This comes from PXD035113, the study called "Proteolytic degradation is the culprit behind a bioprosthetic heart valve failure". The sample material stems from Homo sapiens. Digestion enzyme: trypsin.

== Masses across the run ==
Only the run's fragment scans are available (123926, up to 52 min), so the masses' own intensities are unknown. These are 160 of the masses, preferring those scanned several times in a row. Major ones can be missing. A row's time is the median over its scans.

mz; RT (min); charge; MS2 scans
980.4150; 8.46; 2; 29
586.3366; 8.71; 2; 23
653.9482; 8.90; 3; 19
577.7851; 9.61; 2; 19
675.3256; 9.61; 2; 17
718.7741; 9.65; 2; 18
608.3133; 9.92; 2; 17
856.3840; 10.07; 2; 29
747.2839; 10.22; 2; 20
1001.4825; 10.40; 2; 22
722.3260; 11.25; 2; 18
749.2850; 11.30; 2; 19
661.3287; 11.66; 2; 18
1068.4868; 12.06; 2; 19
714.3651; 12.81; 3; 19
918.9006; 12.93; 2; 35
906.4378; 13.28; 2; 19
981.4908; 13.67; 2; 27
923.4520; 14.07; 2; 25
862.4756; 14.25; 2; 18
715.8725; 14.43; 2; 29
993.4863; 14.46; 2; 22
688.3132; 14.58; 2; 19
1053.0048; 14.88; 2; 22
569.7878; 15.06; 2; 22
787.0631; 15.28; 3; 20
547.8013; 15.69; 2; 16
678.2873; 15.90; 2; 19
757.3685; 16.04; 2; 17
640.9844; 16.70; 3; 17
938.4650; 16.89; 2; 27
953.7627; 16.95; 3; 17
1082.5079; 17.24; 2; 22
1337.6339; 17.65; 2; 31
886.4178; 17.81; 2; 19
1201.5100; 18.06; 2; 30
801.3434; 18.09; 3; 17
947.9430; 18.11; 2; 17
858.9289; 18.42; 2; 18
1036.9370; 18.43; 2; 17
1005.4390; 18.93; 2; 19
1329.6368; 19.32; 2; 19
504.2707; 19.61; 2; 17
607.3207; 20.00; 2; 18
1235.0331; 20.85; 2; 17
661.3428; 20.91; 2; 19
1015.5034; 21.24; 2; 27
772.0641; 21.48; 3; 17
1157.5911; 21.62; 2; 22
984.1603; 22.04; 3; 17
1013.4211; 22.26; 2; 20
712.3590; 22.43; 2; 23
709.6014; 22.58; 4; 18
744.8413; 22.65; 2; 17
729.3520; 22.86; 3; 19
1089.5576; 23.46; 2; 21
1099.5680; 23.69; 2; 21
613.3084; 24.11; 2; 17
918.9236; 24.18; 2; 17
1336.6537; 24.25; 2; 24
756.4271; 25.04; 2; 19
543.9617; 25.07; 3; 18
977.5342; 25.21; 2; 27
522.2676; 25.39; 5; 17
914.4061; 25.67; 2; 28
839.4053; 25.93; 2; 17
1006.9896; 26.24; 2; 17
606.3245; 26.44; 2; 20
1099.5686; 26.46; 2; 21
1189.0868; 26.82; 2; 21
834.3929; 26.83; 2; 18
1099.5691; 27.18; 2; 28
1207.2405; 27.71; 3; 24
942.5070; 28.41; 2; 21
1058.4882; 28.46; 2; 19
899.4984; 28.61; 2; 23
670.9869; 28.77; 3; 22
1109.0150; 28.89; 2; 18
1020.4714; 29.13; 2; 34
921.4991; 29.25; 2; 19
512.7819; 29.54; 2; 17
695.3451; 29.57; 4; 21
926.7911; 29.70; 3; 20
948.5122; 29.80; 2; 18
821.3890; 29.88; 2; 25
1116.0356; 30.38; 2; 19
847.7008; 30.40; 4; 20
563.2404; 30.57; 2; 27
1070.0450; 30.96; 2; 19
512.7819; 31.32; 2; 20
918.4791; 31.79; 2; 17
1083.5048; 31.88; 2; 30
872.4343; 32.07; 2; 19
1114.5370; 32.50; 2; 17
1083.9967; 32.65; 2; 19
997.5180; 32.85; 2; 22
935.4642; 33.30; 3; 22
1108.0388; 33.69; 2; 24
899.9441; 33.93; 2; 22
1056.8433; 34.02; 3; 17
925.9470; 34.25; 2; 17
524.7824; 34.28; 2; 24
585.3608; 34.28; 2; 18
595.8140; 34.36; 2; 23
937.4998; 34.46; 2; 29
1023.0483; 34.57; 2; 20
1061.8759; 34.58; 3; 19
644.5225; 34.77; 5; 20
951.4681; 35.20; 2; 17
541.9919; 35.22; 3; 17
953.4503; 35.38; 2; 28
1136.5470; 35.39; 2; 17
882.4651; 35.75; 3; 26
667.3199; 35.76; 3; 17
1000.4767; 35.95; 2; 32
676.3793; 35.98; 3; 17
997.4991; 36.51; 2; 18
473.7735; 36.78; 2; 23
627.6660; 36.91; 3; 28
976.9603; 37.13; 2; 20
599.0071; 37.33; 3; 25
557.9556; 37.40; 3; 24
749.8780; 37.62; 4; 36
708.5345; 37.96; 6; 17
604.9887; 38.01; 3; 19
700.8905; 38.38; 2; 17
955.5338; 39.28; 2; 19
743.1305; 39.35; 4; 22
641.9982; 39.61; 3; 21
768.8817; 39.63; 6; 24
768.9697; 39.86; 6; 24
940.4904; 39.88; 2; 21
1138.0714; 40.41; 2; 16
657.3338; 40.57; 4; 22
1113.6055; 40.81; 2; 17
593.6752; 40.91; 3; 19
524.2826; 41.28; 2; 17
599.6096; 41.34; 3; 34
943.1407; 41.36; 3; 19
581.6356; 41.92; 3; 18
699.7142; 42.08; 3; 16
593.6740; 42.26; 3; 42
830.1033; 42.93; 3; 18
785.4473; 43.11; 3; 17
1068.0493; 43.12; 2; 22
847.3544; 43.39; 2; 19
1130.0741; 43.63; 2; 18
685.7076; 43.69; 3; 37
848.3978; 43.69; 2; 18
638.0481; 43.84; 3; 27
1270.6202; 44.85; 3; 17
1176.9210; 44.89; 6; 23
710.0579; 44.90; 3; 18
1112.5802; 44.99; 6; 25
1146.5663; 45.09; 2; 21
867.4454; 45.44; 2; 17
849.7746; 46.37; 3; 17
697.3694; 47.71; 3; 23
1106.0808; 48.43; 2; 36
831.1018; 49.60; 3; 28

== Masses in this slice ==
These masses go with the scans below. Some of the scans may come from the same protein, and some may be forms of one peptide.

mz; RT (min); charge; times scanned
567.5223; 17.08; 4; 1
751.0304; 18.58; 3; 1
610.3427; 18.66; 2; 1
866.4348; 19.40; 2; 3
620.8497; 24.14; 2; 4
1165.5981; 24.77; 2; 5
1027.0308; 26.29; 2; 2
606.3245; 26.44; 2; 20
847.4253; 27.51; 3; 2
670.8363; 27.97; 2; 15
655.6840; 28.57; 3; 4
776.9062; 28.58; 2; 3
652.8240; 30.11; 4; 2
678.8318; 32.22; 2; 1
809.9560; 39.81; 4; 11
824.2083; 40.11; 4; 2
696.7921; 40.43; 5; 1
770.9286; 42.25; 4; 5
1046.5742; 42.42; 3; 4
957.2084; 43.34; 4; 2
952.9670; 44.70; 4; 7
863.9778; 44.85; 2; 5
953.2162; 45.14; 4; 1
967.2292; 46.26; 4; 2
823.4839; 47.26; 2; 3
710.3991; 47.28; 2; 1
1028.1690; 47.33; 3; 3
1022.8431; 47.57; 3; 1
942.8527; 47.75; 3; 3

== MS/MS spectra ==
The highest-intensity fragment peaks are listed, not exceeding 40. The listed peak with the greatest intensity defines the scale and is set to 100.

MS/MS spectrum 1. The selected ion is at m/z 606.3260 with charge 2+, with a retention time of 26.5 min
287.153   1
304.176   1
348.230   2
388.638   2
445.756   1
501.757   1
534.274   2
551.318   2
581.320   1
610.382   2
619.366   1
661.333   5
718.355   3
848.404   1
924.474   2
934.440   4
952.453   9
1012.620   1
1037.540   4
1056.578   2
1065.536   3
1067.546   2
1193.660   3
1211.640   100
Leading candidate: FRIEDGFSLK (99%)
Source protein: Antithrombin-III (SERPINC1, P01008)
Ion assignments: 287.153 b2-NH3; 304.176 b2; 551.318 y5; 661.333 b5; 718.355 b6; 848.404 b7-NH3; 934.440 b8-H2O; 952.453 b8; 1037.540 a9; 1065.536 b9; 1211.640 precursor

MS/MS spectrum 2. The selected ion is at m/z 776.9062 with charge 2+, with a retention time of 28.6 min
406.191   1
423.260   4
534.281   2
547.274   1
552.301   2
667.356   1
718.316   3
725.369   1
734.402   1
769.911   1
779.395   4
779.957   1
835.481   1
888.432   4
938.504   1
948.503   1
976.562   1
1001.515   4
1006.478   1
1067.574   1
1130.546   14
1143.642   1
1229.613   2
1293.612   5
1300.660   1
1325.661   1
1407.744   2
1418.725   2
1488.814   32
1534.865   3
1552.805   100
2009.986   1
Leading candidate: GM(ox)LREDAVLEYLK (90%)
Source protein: Moesin (MSN, P26038)
Ion assignments: 423.260 y3; 552.301 y4; 718.316 b6; 835.481 y7; 888.432 b8; 1001.515 b9; 1130.546 b10; 1229.613 b11-CH4SO; 1293.612 b11; 1552.805 precursor

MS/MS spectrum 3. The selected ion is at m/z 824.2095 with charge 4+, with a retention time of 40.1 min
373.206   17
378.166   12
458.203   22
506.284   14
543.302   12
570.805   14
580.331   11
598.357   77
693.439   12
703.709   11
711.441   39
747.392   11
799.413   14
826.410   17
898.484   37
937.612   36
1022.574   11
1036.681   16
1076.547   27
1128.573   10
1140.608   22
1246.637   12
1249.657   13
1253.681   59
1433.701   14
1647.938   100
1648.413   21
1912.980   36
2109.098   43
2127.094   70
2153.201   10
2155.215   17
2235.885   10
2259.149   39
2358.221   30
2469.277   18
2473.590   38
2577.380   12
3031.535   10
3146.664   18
Leading candidate: (cam)-RVAEGTQVLELPFKGDDITMVLILPKPEK (25%) / RVAE(cam)GTQVLELPFKGDDITMVLILPKPEK (5%)
Localization is not certain.
Source protein: Antithrombin-III (SERPINC1, P01008), if the peptide is right
Ion assignments (top candidate): 373.206 y3; 506.284 b9++; 570.805 b10++; 598.357 y5; 693.439 y6-H2O; 711.441 y6; 799.413 b7; 898.484 b8; 937.612 y8; 1036.681 y9; 1140.608 b10; 1253.681 b11; 1912.980 b17; 2109.098 b19-H2O; 2127.094 b19

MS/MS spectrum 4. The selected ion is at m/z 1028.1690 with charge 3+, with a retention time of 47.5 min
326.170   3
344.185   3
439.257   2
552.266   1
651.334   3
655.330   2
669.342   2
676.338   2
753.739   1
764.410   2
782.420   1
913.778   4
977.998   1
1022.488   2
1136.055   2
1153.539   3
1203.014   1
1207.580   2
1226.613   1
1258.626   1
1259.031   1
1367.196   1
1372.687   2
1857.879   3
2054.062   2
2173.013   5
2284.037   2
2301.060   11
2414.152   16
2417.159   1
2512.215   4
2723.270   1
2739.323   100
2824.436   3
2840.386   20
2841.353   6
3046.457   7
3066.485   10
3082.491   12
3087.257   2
Leading candidate: ELTPEVLQEWLDELEEMMLVVHM(ox)PR (75%) / ELTPEVLQEWLDELEEMM(ox)LVVHMPR (5%) / ELTPEVLQEWLDELEEM(ox)MLVVHMPR (5%)
Localization is not certain.
Source protein: Antithrombin-III (SERPINC1, P01008)
Ion assignments (top candidate): 326.170 b3-H2O; 344.185 b3; 439.257 internal-PEVL; 552.266 b5-H2O; 651.334 b6-H2O; 655.330 y5; 669.342 b6; 764.410 b7-H2O; 782.420 b7; 913.778 y22+++; 1022.488 y16++; 1207.580 y19++; 1258.626 y10; 1857.879 y15; 2173.013 y17; 2284.037 y18-NH3; 2301.060 y18; 2414.152 y19; 2739.323 y22; 2840.386 y23; 3082.491 precursor

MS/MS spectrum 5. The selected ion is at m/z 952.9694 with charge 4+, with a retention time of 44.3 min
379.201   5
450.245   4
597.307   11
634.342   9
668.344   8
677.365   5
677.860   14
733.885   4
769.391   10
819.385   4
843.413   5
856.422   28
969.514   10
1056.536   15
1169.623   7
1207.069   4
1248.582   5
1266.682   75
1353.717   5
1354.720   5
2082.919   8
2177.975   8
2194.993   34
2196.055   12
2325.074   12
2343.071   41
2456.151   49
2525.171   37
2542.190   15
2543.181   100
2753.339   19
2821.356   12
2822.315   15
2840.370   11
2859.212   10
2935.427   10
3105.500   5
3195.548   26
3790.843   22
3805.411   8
Leading candidate: FATTFYQHLADSKNDNDNIFLSPLSISTAFAMTK (90%)
Source protein: Antithrombin-III (SERPINC1, P01008)
Ion assignments: 379.201 y3; 450.245 y4; 597.307 y5; 668.344 y6; 677.365 y13++; 769.391 y7; 819.385 b21+++; 856.422 y8; 969.514 y9; 1056.536 y10; 1169.623 y11; 1266.682 y12; 1353.717 y13; 1354.720 y13 13C; 2082.919 b18; 2177.975 b19-H2O; 2325.074 b20-H2O; 2343.071 b20; 2456.151 b21; 2525.171 b22-H2O; 2543.181 b22; 2753.339 b24; 2822.315 b25-H2O; 2840.370 b25; 2935.427 b26-H2O; 3195.548 b29-NH3

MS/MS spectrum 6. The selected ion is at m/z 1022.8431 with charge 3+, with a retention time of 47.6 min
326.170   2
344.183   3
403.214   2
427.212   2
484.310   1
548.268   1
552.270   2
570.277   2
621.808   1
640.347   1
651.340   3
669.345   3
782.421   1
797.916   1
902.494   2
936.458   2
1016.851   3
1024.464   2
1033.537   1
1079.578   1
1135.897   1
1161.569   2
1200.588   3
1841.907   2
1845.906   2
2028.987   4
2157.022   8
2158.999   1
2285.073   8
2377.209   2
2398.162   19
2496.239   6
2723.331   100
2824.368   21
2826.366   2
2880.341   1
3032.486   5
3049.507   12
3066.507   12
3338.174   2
Leading candidate: ELTPEVLQEWLDELEEMMLVVHMPR (90%)
Source protein: Antithrombin-III (SERPINC1, P01008)
Ion assignments: 326.170 b3-H2O; 344.183 b3; 403.214 y3; 552.270 b5-H2O; 570.277 b5; 621.808 y10++; 651.340 b6-H2O; 669.345 b6; 782.421 b7; 1841.907 y15; 2157.022 y17; 2285.073 y18; 2398.162 y19; 2723.331 y22; 2824.368 y23; 3066.507 precursor

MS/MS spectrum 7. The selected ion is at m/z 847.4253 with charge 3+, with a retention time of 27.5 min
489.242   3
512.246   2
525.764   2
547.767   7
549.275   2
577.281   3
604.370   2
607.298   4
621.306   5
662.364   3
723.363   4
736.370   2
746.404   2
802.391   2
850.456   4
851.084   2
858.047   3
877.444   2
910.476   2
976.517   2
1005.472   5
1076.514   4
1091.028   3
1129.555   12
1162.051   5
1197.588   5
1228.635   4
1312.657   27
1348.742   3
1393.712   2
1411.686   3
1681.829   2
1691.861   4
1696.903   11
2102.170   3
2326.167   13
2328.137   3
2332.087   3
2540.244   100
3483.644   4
Leading candidate: VDLRDHGETAFAVYDKFSVGDAK (90%)
Source protein: Tenascin (TNC, P24821)
Ion assignments: 512.246 b9++; 547.767 b10++; 621.306 b11++; 723.363 y7; 736.370 b6; 1005.472 b9-H2O; 1076.514 b10-H2O; 1129.555 y10; 1162.051 b21++; 1197.588 b22++; 1228.635 y11; 1393.712 b13-H2O; 1411.686 b13; 2326.167 y21; 2540.244 precursor

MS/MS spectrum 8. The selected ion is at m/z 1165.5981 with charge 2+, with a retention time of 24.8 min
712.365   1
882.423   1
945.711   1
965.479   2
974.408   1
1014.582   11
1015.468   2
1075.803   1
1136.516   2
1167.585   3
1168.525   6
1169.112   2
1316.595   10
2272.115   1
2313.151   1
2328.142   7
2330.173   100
Leading candidate: VTTVASH(ox)TSDSDVPSGVTEVVVK (35%)
Source protein: Clusterin (CLU, P10909), if the peptide is right
Ion assignments: 712.365 b7; 882.423 b9-H2O; 965.479 y19++; 1014.582 y10; 1015.468 b10; 1316.595 b13; 2330.173 precursor

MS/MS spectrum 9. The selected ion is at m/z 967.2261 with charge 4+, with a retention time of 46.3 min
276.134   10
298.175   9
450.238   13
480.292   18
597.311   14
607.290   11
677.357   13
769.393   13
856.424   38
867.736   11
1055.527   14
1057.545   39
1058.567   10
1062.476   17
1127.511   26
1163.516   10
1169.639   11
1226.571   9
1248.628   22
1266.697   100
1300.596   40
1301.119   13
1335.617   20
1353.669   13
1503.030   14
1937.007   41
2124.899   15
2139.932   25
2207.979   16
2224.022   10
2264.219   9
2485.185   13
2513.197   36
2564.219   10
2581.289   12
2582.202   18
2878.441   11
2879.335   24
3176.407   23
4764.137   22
Leading candidate: (cam)-FATTFYQHLADSKNDNDNIFLSPLSISTAFAMTK (35%)
Source protein: Antithrombin-III (SERPINC1, P01008), if the peptide is right
Ion assignments: 276.134 b2; 298.175 internal-LSP; 450.238 y4; 597.311 y5; 607.290 b5-H2O; 677.357 y13++; 769.393 y7; 856.424 y8; 1169.639 y11; 1248.628 y23-H2O++; 1266.697 y12; 1300.596 b22++; 1335.617 b11-NH3; 2139.932 b18; 2485.185 a21; 2513.197 b21; 2582.202 b22-H2O; 2879.335 b25-H2O

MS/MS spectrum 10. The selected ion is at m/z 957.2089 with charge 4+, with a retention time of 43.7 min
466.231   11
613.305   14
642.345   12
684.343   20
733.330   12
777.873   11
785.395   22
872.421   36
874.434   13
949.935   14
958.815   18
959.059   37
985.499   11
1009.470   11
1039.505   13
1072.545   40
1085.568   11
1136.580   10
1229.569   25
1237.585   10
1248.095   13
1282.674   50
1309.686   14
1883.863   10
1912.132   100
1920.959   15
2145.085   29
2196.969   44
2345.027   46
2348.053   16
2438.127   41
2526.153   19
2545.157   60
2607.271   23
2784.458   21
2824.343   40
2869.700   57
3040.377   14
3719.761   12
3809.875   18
Leading candidate: FATTFYQHLADSKNDNDN(deam)IFLSPLSISTAFAM(ox)TK (25%) / FATTFYQHLADSKNDN(deam)DNIFLSPLSISTAFAM(ox)TK (25%) / FATTFYQHLADSKN(deam)DNDNIFLSPLSISTAFAM(ox)TK (25%) / FATTFYQ(deam)HLADSKNDNDNIFLSPLSISTAFAM(ox)TK (5%)
Localization is not certain.
Source protein: Antithrombin-III (SERPINC1, P01008)
Ion assignments (top candidate): 466.231 y4; 613.305 y5; 684.343 y6; 785.395 y7; 872.421 y8; 985.499 y9; 1072.545 y10; 1282.674 y12; 2196.969 b19; 2526.153 b22-H2O; 2824.343 b25-NH3

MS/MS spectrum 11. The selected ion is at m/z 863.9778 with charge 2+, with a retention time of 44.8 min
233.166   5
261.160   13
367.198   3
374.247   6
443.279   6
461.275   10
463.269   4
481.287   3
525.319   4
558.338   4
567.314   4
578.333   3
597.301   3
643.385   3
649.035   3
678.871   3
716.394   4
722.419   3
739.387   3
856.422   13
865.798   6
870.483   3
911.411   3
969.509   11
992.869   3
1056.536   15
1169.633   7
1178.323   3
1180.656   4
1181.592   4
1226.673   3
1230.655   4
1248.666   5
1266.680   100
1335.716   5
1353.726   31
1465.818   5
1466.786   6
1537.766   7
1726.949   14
Against scan 5, this peptide measures about 2081.91 Da lighter. Recurring here: scan 5's y5, y8, y9, y10, y11, y12 and y13. Shifted by that mass: scan 5's b20 to 261.160 (b2 here), b21 to 374.247 (b3 here), b22 to 461.275 (b4 here).
Leading candidate: IFLSPLSISTAFAMTK (99%)
Source protein: Antithrombin-III (SERPINC1, P01008)
Ion assignments: 233.166 a2; 261.160 b2; 374.247 b3; 461.275 b4; 558.338 b5; 597.301 y5; 856.422 y8; 969.509 y9; 1056.536 y10; 1169.633 y11; 1248.666 y12-H2O; 1266.680 y12; 1335.716 y13-H2O; 1353.726 y13; 1466.786 y14; 1726.949 precursor

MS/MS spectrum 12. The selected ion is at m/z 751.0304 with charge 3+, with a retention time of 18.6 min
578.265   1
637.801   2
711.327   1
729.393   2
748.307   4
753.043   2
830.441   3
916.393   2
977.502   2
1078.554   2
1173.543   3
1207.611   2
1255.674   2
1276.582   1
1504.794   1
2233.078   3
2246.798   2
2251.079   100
Leading candidate: RGDMSSNPAKETFTTGLDAPR (90%)
Source protein: Tenascin (TNC, P24821)
Ion assignments: 578.265 b11-H2O++; 637.801 b12++; 711.327 b13++; 729.393 y7; 748.307 b7; 830.441 y8; 916.393 b9; 977.502 y9; 1078.554 y10; 1173.543 b11; 1207.611 y11; 2251.079 precursor

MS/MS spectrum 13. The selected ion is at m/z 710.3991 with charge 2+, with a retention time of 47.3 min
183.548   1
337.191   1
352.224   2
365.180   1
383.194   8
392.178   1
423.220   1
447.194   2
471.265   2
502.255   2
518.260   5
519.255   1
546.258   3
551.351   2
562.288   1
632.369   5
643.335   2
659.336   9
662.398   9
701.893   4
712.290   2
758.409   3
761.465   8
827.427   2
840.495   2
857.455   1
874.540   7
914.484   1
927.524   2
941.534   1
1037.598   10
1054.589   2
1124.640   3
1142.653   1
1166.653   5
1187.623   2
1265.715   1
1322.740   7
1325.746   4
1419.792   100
Leading candidate: PGVEYLVSIIAMK (99%)
Source protein: Tenascin (TNC, P24821)
Ion assignments: 365.180 b4-H2O; 383.194 b4; 518.260 a5; 546.258 b5; 659.336 b6; 662.398 y6; 701.893 precursor-NH3++; 758.409 b7; 761.465 y7; 827.427 b8-H2O; 874.540 y8; 1037.598 y9; 1124.640 b11-H2O; 1142.653 b11; 1166.653 y10; 1265.715 y11; 1322.740 y12; 1419.792 precursor

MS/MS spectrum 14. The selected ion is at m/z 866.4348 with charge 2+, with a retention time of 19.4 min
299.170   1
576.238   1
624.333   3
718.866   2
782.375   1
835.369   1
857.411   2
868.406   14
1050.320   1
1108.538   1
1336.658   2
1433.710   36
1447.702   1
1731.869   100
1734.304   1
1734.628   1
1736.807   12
Leading candidate: (cam)-LQPLDFKENAEQSR (35%)
Source protein: Antithrombin-III (SERPINC1, P01008), if the peptide is right
Ion assignments: 299.170 b2; 624.333 b5; 1108.538 y9; 1336.658 y11; 1433.710 y12; 1731.869 precursor

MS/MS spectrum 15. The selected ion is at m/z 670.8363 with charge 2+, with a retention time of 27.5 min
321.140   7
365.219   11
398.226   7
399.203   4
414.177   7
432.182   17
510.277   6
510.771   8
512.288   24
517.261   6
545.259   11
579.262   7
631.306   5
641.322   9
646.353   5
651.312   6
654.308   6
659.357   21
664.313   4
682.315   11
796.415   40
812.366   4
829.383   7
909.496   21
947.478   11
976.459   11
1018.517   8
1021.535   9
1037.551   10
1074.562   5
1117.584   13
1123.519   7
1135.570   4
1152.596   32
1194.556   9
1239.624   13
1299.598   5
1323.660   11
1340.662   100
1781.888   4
Leading candidate: TSDQIHFFFAK (99%)
Source protein: Antithrombin-III (SERPINC1, P01008)
Ion assignments: 365.219 y3; 510.771 y8-NH3++; 512.288 y4; 517.261 a5; 545.259 b5; 659.357 y5; 664.313 b6-H2O; 682.315 b6; 796.415 y6; 812.366 b7-NH3; 829.383 b7; 909.496 y7; 976.459 b8; 1037.551 y8; 1123.519 b9; 1135.570 y9-NH3; 1152.596 y9; 1194.556 b10; 1239.624 y10; 1340.662 precursor

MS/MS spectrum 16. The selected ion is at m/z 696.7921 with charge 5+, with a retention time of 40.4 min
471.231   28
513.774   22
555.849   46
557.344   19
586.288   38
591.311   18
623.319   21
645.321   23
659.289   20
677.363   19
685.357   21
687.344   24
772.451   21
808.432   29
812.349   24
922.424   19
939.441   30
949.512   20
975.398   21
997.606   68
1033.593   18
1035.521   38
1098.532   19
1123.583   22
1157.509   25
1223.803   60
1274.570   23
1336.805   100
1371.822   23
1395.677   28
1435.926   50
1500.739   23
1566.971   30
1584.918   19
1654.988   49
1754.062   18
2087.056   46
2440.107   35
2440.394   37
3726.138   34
Leading candidate: VAEGTQVLELPFKGDDITMVLILPKPEKSLAK (90%)
Source protein: Antithrombin-III (SERPINC1, P01008)
Ion assignments: 555.849 y10++; 586.288 b6; 685.357 b7; 772.451 y7; 997.606 y9; 1435.926 y13; 1566.971 y14; 2440.394 y22

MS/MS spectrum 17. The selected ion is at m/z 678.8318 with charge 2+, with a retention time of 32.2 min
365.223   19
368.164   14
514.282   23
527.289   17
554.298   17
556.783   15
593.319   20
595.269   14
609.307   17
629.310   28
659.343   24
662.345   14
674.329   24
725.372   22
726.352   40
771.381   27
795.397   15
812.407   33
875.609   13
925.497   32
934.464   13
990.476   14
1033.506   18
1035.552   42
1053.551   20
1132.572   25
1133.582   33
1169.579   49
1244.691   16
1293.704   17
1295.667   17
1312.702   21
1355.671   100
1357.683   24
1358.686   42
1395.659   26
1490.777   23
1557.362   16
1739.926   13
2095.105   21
Compared with scan 15, the neutral mass is about 15.99 Da heavier. Shared peaks include scan 15's y3 and y5. Shifted by that mass: scan 15's y6 to 812.407, y7 to 925.497, y8 to 1053.551.
Leading candidate: TSDQIH(ox)FFFAK (55%)
Source protein: Antithrombin-III (SERPINC1, P01008), if the peptide is right
Ion assignments: 365.223 y3; 527.289 y8++; 659.343 y5; 795.397 y6-NH3; 812.407 y6; 925.497 y7; 1053.551 y8

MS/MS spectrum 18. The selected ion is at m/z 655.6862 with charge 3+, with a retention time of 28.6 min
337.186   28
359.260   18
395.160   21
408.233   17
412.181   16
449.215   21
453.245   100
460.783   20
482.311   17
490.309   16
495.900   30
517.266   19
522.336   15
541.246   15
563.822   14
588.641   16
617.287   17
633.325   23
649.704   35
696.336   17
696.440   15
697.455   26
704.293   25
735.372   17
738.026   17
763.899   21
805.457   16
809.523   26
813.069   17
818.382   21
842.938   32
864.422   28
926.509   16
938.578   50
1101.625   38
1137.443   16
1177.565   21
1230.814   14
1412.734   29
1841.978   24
Leading candidate: QT(-h2o)GLAPGQEYEISLHIVK (20%) / QTGLAPGQE(-h2o)YEISLHIVK (15%)
Localization is not certain.
Source protein: Tenascin (TNC, P24821), if the peptide is right
Ion assignments (top candidate): 359.260 y3; 412.181 internal-PGQE; 453.245 b5; 460.783 y8-H2O++; 696.440 y6; 735.372 b8; 809.523 y7; 864.422 b9; 938.578 y8; 1101.625 y9

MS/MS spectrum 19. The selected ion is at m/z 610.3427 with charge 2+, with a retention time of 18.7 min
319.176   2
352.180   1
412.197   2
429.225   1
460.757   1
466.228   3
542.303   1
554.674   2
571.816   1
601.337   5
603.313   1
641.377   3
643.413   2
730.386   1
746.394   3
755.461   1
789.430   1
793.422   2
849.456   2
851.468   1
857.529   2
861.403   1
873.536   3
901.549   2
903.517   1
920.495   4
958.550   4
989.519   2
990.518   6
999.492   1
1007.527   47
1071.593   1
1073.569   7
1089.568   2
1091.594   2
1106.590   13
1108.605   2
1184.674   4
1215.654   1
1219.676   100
Leading candidate: LVSANRLFGDK (99%)
Source protein: Antithrombin-III (SERPINC1, P01008)
Ion assignments: 460.757 y8++; 466.228 y4; 601.337 precursor-H2O++; 641.377 b6; 849.456 y7; 920.495 y8; 958.550 b9; 989.519 y9-H2O; 990.518 y9-NH3; 1007.527 y9; 1073.569 b10; 1089.568 y10-NH3; 1106.590 y10; 1219.676 precursor

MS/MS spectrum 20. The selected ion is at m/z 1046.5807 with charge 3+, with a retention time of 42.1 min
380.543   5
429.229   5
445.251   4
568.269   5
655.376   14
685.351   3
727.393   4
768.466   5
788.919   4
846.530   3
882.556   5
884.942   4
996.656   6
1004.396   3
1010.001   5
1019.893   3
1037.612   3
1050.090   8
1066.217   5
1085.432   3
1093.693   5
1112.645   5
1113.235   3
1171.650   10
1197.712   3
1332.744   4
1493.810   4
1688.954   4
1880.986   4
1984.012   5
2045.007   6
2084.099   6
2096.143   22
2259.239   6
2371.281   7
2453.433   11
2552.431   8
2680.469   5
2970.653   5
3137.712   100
Leading candidate: VAEGTQVLELPFKGDDITMVLILPK(cam)PEK (20%) / VAEGTQVLELPFKGDDITMVLILPKPE(cam)K (15%)
Localization is not certain.
Source protein: Antithrombin-III (SERPINC1, P01008), if the peptide is right
Ion assignments (top candidate): 568.269 b6-H2O; 655.376 y5; 685.351 b7; 768.466 y6; 1093.693 y9; 2045.007 b19; 2552.431 y22; 2680.469 y23; 3137.712 precursor

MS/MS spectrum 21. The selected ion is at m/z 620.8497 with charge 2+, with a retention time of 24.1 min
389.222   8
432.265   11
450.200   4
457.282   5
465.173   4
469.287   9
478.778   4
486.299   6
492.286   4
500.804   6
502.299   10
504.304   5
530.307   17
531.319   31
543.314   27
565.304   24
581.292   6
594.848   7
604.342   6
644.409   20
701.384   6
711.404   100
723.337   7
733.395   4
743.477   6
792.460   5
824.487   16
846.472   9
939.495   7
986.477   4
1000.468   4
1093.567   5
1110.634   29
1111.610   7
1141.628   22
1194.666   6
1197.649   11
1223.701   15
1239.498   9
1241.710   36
Leading candidate: VAT(-h2o)YLPAPEGLK (40%)
Source protein: Tenascin (TNC, P24821), if the peptide is right
Ion assignments: 543.314 y5; 711.404 y7; 824.487 y8; 1141.628 y11

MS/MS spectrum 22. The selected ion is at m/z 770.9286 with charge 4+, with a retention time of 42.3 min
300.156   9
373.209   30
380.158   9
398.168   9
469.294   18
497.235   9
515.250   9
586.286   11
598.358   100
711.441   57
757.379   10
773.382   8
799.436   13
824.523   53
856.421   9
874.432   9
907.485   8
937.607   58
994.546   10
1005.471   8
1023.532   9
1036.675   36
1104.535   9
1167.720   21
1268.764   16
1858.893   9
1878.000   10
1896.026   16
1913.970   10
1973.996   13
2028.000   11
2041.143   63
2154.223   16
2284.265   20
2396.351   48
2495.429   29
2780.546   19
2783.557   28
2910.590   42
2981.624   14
Against scan 16, this peptide measures about 399.24 Da lighter. Shared peaks include that scan's b6. Moved by the same mass: scan 16's y7 to 373.209 (y3 here), y9 to 598.358 (y5 here), y13 to 1036.675 (y9 here), y14 to 1167.720 (y10 here), y22 to 2041.143 (y18 here).
Leading candidate: VAEGTQVLELPFKGDDITMVLILPKPEK (99%)
Source protein: Antithrombin-III (SERPINC1, P01008)
Ion assignments: 300.156 b3; 373.209 y3; 586.286 b6; 598.358 y5; 711.441 y6; 824.523 y7; 937.607 y8; 994.546 y27+++; 1023.532 b10-NH3; 1036.675 y9; 1167.720 y10; 1268.764 y11; 1913.970 b18; 2028.000 b19-NH3; 2041.143 y18; 2154.223 y19; 2396.351 y21; 2495.429 y22; 2910.590 y26; 2981.624 y27

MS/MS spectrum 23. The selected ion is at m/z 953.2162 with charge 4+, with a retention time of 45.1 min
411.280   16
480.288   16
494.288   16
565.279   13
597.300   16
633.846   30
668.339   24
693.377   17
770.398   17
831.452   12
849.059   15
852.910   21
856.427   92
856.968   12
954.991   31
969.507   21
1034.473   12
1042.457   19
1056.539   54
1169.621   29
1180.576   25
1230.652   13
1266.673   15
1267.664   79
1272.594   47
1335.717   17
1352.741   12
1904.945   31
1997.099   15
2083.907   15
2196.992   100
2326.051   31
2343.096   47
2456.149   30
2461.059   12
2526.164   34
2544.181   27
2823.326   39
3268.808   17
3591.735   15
Leading candidate: FATTFYQHLADSKNDNDN(deam)IFLSPLSISTAFAMTK (35%) / FATTFYQHLADSKNDN(deam)DNIFLSPLSISTAFAMTK (25%) / FATTFYQHLADSKN(deam)DNDNIFLSPLSISTAFAMTK (25%)
Localization is not certain.
Source protein: Antithrombin-III (SERPINC1, P01008)
Ion assignments (top candidate): 597.300 y5; 633.846 y12++; 668.339 y6; 856.427 y8; 969.507 y9; 1042.457 b18++; 1056.539 y10; 1169.621 y11; 1180.576 b10; 1266.673 y12; 1272.594 b22++; 1335.717 y13-H2O; 2083.907 b18; 2196.992 b19; 2326.051 b20-H2O; 2526.164 b22-H2O; 2544.181 b22; 2823.326 b25-H2O; 3591.735 y32

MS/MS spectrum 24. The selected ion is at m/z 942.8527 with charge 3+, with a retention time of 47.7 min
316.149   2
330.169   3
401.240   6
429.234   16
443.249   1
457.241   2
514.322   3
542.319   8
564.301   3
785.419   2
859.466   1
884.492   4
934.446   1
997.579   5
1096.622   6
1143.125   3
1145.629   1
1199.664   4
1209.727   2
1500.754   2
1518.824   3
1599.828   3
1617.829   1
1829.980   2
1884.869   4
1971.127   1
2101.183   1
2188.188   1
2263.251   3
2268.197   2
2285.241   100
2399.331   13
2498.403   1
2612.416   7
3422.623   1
Leading candidate: ITDVIPSEAINELTVLVLVNTIYFK with a sodium ion in place of a proton (+21.982 Da); the site is not settled (90%)
Source protein: Antithrombin-III (SERPINC1, P01008)
Ion assignments: 316.149 internal-TDV; 330.169 b3; 401.240 a4; 429.234 b4; 443.249 internal-ELTV; 457.241 y3; 514.322 a5; 542.319 b5; 785.419 y6; 884.492 y7; 997.579 y8; 1143.125 y20++; 1199.664 y21++; 1209.727 y10; 1500.754 b14-H2O; 1599.828 b15-H2O; 1617.829 b15; 1829.980 b17; 2101.183 y18; 2188.188 y19; 2268.197 y20-NH3; 2285.241 y20; 2612.416 y23

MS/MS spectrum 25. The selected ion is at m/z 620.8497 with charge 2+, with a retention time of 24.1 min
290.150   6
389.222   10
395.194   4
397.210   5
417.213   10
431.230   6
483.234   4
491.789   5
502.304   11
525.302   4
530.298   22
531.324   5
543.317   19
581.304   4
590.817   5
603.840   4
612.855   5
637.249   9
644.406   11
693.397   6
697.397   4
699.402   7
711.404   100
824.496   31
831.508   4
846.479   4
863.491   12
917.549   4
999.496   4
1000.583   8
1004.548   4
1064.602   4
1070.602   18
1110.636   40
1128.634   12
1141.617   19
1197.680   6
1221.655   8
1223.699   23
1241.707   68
Leading candidate: VAT(-h2o)YLPAPEGLK (40%)
Source protein: Tenascin (TNC, P24821), if the peptide is right
Ion assignments: 389.222 a4; 395.194 internal-PAPE; 397.210 internal-PEGL; 417.213 b4; 431.230 internal-AT(-h2o)YL; 502.304 a5; 525.302 y5-H2O; 530.298 b5; 543.317 y5; 693.397 y7-H2O; 711.404 y7; 824.496 y8; 1070.602 y10; 1141.617 y11

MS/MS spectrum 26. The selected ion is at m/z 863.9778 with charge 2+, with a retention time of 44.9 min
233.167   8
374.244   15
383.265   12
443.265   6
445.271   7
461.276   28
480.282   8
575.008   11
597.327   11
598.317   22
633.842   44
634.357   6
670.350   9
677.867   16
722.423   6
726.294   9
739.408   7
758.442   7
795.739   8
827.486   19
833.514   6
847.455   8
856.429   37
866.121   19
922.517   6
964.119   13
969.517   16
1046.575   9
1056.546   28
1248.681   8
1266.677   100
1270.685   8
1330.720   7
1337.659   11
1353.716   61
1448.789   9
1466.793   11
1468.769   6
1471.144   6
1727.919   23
The same precursor as scan 11 and at about the same time. Shared peaks include scan 11's b3, b4, y8, y9, y10, y12, y13 and y14.
Leading candidate: IFLSPLSISTAFAMTK (90%)
Source protein: Antithrombin-III (SERPINC1, P01008)
Ion assignments: 233.167 a2; 374.244 b3; 443.265 b4-H2O; 461.276 b4; 633.842 y12++; 758.442 b7; 856.429 y8; 969.517 y9; 1056.546 y10; 1248.681 y12-H2O; 1266.677 y12; 1353.716 y13; 1448.789 y14-H2O; 1466.793 y14

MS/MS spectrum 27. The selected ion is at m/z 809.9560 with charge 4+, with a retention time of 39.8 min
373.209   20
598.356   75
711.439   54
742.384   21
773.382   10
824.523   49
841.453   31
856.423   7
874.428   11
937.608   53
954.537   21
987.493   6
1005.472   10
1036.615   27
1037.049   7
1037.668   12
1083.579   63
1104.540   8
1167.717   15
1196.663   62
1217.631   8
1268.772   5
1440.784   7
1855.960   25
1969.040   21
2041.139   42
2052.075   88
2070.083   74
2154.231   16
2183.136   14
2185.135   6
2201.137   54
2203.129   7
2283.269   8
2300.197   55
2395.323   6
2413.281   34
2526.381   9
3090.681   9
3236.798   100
Against scan 22, this peptide measures about 156.11 Da heavier. The peaks in common include that scan's y5, y6, y7, y8, y10, y11, y18 and y19. Shifted by that mass: that scan's b6 to 742.384 (b7 here), b18 to 2070.083 (b19 here).
Leading candidate: RVAEGTQVLELPFKGDDITMVLILPKPEK (99%)
Source protein: Antithrombin-III (SERPINC1, P01008)
Ion assignments: 373.209 y3; 598.356 y5; 711.439 y6; 742.384 b7; 824.523 y7; 841.453 b8; 937.608 y8; 954.537 b9; 1083.579 b10; 1167.717 y10; 1196.663 b11; 1268.772 y11; 1440.784 b13; 1855.960 b17; 1969.040 b18; 2041.139 y18; 2052.075 b19-H2O; 2070.083 b19; 2154.231 y19; 2183.136 b20-H2O; 2201.137 b20; 2283.269 y20; 2300.197 b21; 2413.281 b22; 2526.381 b23; 3090.681 b28; 3236.798 precursor

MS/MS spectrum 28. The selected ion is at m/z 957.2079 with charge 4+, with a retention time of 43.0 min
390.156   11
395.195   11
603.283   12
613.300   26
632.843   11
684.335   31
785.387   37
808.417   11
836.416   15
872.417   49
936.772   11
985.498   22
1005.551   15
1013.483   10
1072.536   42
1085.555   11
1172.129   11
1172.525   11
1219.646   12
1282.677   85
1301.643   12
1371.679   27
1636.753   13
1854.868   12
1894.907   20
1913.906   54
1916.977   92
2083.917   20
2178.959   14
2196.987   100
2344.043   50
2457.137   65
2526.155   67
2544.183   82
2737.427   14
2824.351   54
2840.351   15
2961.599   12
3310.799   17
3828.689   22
Leading candidate: FATTFYQHLADSKNDNDN(deam)IFLSPLSISTAFAM(ox)TK (35%) / FATTFYQHLADSKNDN(deam)DNIFLSPLSISTAFAM(ox)TK (20%) / FATTFYQHLADSKN(deam)DNDNIFLSPLSISTAFAM(ox)TK (20%) / FATTFYQ(deam)HLADSKNDNDNIFLSPLSISTAFAM(ox)TK (5%)
Localization is not certain.
Source protein: Antithrombin-III (SERPINC1, P01008)
Ion assignments (top candidate): 395.195 y3; 613.300 y5; 632.843 y12-H2O++; 684.335 y6; 785.387 y7; 808.417 y8-CH4SO; 872.417 y8; 985.498 y9; 1072.536 y10; 1172.525 b20++; 1282.677 y12; 2083.917 b18; 2178.959 b19-H2O; 2196.987 b19; 2344.043 b20; 2457.137 b21; 2526.155 b22-H2O; 2544.183 b22; 2824.351 b25-NH3

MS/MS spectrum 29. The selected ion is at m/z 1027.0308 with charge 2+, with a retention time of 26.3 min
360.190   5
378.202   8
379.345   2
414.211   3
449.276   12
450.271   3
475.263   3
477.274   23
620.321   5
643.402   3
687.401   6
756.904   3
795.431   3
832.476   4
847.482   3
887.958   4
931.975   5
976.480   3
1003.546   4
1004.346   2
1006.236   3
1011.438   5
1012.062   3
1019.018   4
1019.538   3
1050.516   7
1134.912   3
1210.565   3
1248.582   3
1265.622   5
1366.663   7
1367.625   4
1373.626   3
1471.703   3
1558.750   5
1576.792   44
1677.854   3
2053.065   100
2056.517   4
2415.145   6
Leading candidate: ITYVPITGGTPSM(ox)VTVDGTK (90%)
Source protein: Tenascin (TNC, P24821)
Ion assignments: 360.190 b3-H2O; 378.202 b3; 449.276 a4; 477.274 b4; 620.321 y6; 687.401 b6; 1003.546 b10; 1050.516 y10; 1248.582 y13-NH3; 1265.622 y13; 1366.663 y14; 1558.750 y16-H2O; 1576.792 y16; 2053.065 precursor

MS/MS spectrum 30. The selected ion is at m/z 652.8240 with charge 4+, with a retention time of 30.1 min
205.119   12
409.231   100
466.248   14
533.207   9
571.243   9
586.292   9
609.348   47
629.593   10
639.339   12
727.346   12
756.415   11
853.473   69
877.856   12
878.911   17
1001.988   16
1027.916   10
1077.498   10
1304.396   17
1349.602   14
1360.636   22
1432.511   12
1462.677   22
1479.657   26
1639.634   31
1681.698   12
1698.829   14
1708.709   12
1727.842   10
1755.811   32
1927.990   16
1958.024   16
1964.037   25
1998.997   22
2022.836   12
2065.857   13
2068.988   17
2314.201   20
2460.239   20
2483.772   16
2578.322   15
Leading candidate: (cam)-FFTREPQDTYHYLPFSLPHR (35%)
Source protein: Clusterin (CLU, P10909), if the peptide is right
Ion assignments: 205.119 y3++; 409.231 y3; 609.348 y5; 756.415 y6; 853.473 y7; 1479.657 b11; 1755.811 b13

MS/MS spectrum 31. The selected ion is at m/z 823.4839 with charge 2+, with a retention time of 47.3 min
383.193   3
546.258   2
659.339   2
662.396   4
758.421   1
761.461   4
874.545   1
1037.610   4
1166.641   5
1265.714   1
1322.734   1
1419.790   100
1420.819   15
Against scan 13, the neutral mass is about 226.17 Da heavier. The peaks in common include that scan's y6, y7, y8, y9, y10, y11 and y12.
Leading candidate: LIPGVEYLVSIIAMK (99%)
Source protein: Tenascin (TNC, P24821)
Ion assignments: 383.193 internal-PGVE; 546.258 internal-PGVEY; 659.339 internal-PGVEYL; 662.396 y6; 758.421 y14-NH3++; 761.461 y7; 874.545 y8; 1037.610 y9; 1166.641 y10; 1265.714 y11; 1322.734 y12; 1419.790 y13

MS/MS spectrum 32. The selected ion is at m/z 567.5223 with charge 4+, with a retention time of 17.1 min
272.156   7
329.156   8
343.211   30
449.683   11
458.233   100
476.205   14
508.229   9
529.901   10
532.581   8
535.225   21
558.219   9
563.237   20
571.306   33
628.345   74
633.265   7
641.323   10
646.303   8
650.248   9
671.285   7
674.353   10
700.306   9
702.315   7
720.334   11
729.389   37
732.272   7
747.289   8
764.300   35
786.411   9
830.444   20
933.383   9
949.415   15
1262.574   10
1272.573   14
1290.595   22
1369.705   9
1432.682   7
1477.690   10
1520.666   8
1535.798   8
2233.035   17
Relative to scan 12, the neutral mass is about 15.99 Da heavier. Shared peaks include scan 12's y7 and y8. Moved by the same mass: that scan's b7 to 764.300.
Leading candidate: RGDM(ox)SSNPAKETFTTGLDAPR (90%)
Source protein: Tenascin (TNC, P24821)
Ion assignments: 329.156 b3; 343.211 y3; 458.233 y4; 628.345 y6; 650.248 b6; 674.353 internal-PAKETF; 700.306 b7-CH4SO; 729.389 y7; 764.300 b7; 830.444 y8; 1262.574 a12; 1272.573 b12-H2O; 1290.595 b12; 1520.666 b14-H2O

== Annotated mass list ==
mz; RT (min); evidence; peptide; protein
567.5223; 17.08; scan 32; RGDM(ox)SSNPAKETFTTGLDAPR; TNC
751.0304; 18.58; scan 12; RGDMSSNPAKETFTTGLDAPR; TNC
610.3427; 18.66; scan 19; LVSANRLFGDK; SERPINC1
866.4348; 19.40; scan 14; (cam)-LQPLDFKENAEQSR (only a guess); SERPINC1, if the peptide is right
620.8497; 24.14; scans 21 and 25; VAT(-h2o)YLPAPEGLK (only a guess); TNC, if the peptide is right
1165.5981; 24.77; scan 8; VTTVASH(ox)TSDSDVPSGVTEVVVK (only a guess); CLU, if the peptide is right
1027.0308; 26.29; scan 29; ITYVPITGGTPSM(ox)VTVDGTK; TNC
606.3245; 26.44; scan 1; FRIEDGFSLK; SERPINC1
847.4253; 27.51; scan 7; VDLRDHGETAFAVYDKFSVGDAK; TNC
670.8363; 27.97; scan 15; TSDQIHFFFAK; SERPINC1
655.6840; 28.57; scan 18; QT(-h2o)GLAPGQEYEISLHIVK (only a guess); TNC, if the peptide is right
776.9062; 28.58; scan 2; GM(ox)LREDAVLEYLK; MSN
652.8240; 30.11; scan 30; (cam)-FFTREPQDTYHYLPFSLPHR (only a guess); CLU, if the peptide is right
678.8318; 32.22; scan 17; TSDQIH(ox)FFFAK (uncertain); SERPINC1, if the peptide is right
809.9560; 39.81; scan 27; RVAEGTQVLELPFKGDDITMVLILPKPEK; SERPINC1
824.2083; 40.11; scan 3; (cam)-RVAEGTQVLELPFKGDDITMVLILPKPEK (only a guess); SERPINC1, if the peptide is right
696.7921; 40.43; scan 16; VAEGTQVLELPFKGDDITMVLILPKPEKSLAK; SERPINC1
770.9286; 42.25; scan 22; VAEGTQVLELPFKGDDITMVLILPKPEK; SERPINC1
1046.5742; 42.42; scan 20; VAEGTQVLELPFKGDDITMVLILPK(cam)PEK (only a guess); SERPINC1, if the peptide is right
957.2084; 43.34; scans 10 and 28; FATTFYQHLADSKNDNDN(deam)IFLSPLSISTAFAM(ox)TK (site uncertain); SERPINC1
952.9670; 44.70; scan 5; FATTFYQHLADSKNDNDNIFLSPLSISTAFAMTK; SERPINC1
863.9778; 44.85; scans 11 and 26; IFLSPLSISTAFAMTK; SERPINC1
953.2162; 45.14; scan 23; FATTFYQHLADSKNDNDN(deam)IFLSPLSISTAFAMTK (site uncertain); SERPINC1
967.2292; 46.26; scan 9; (cam)-FATTFYQHLADSKNDNDNIFLSPLSISTAFAMTK (only a guess); SERPINC1, if the peptide is right
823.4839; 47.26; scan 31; LIPGVEYLVSIIAMK; TNC
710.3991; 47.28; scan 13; PGVEYLVSIIAMK; TNC
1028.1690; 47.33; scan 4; ELTPEVLQEWLDELEEMMLVVHM(ox)PR (site uncertain); SERPINC1
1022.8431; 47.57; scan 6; ELTPEVLQEWLDELEEMMLVVHMPR; SERPINC1
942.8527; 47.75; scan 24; ITDVIPSEAINELTVLVLVNTIYFK with a sodium ion in place of a proton (+21.982 Da); the site is not settled; SERPINC1

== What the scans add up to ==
- Scans 1, 4, 5, 6, 10, 11, 15, 16, 19, 22, 23, 24, 26, 27 and 28: 10 peptides of Antithrombin-III (SERPINC1, P01008). These scans cover residues 90-123, 147-157, 172-182, 230-254, 294-326 and 330-364 of its 464 residues. Scans 3, 9, 14, 17 and 20 may belong here too.
- Scans 7, 12, 13, 29, 31 and 32: 5 peptides of Tenascin (TNC, P24821). These scans cover residues 877-897, 1742-1761, 1769-1783 and 2074-2096 of its 2201 residues. Scans 18, 21 and 25 may belong here too.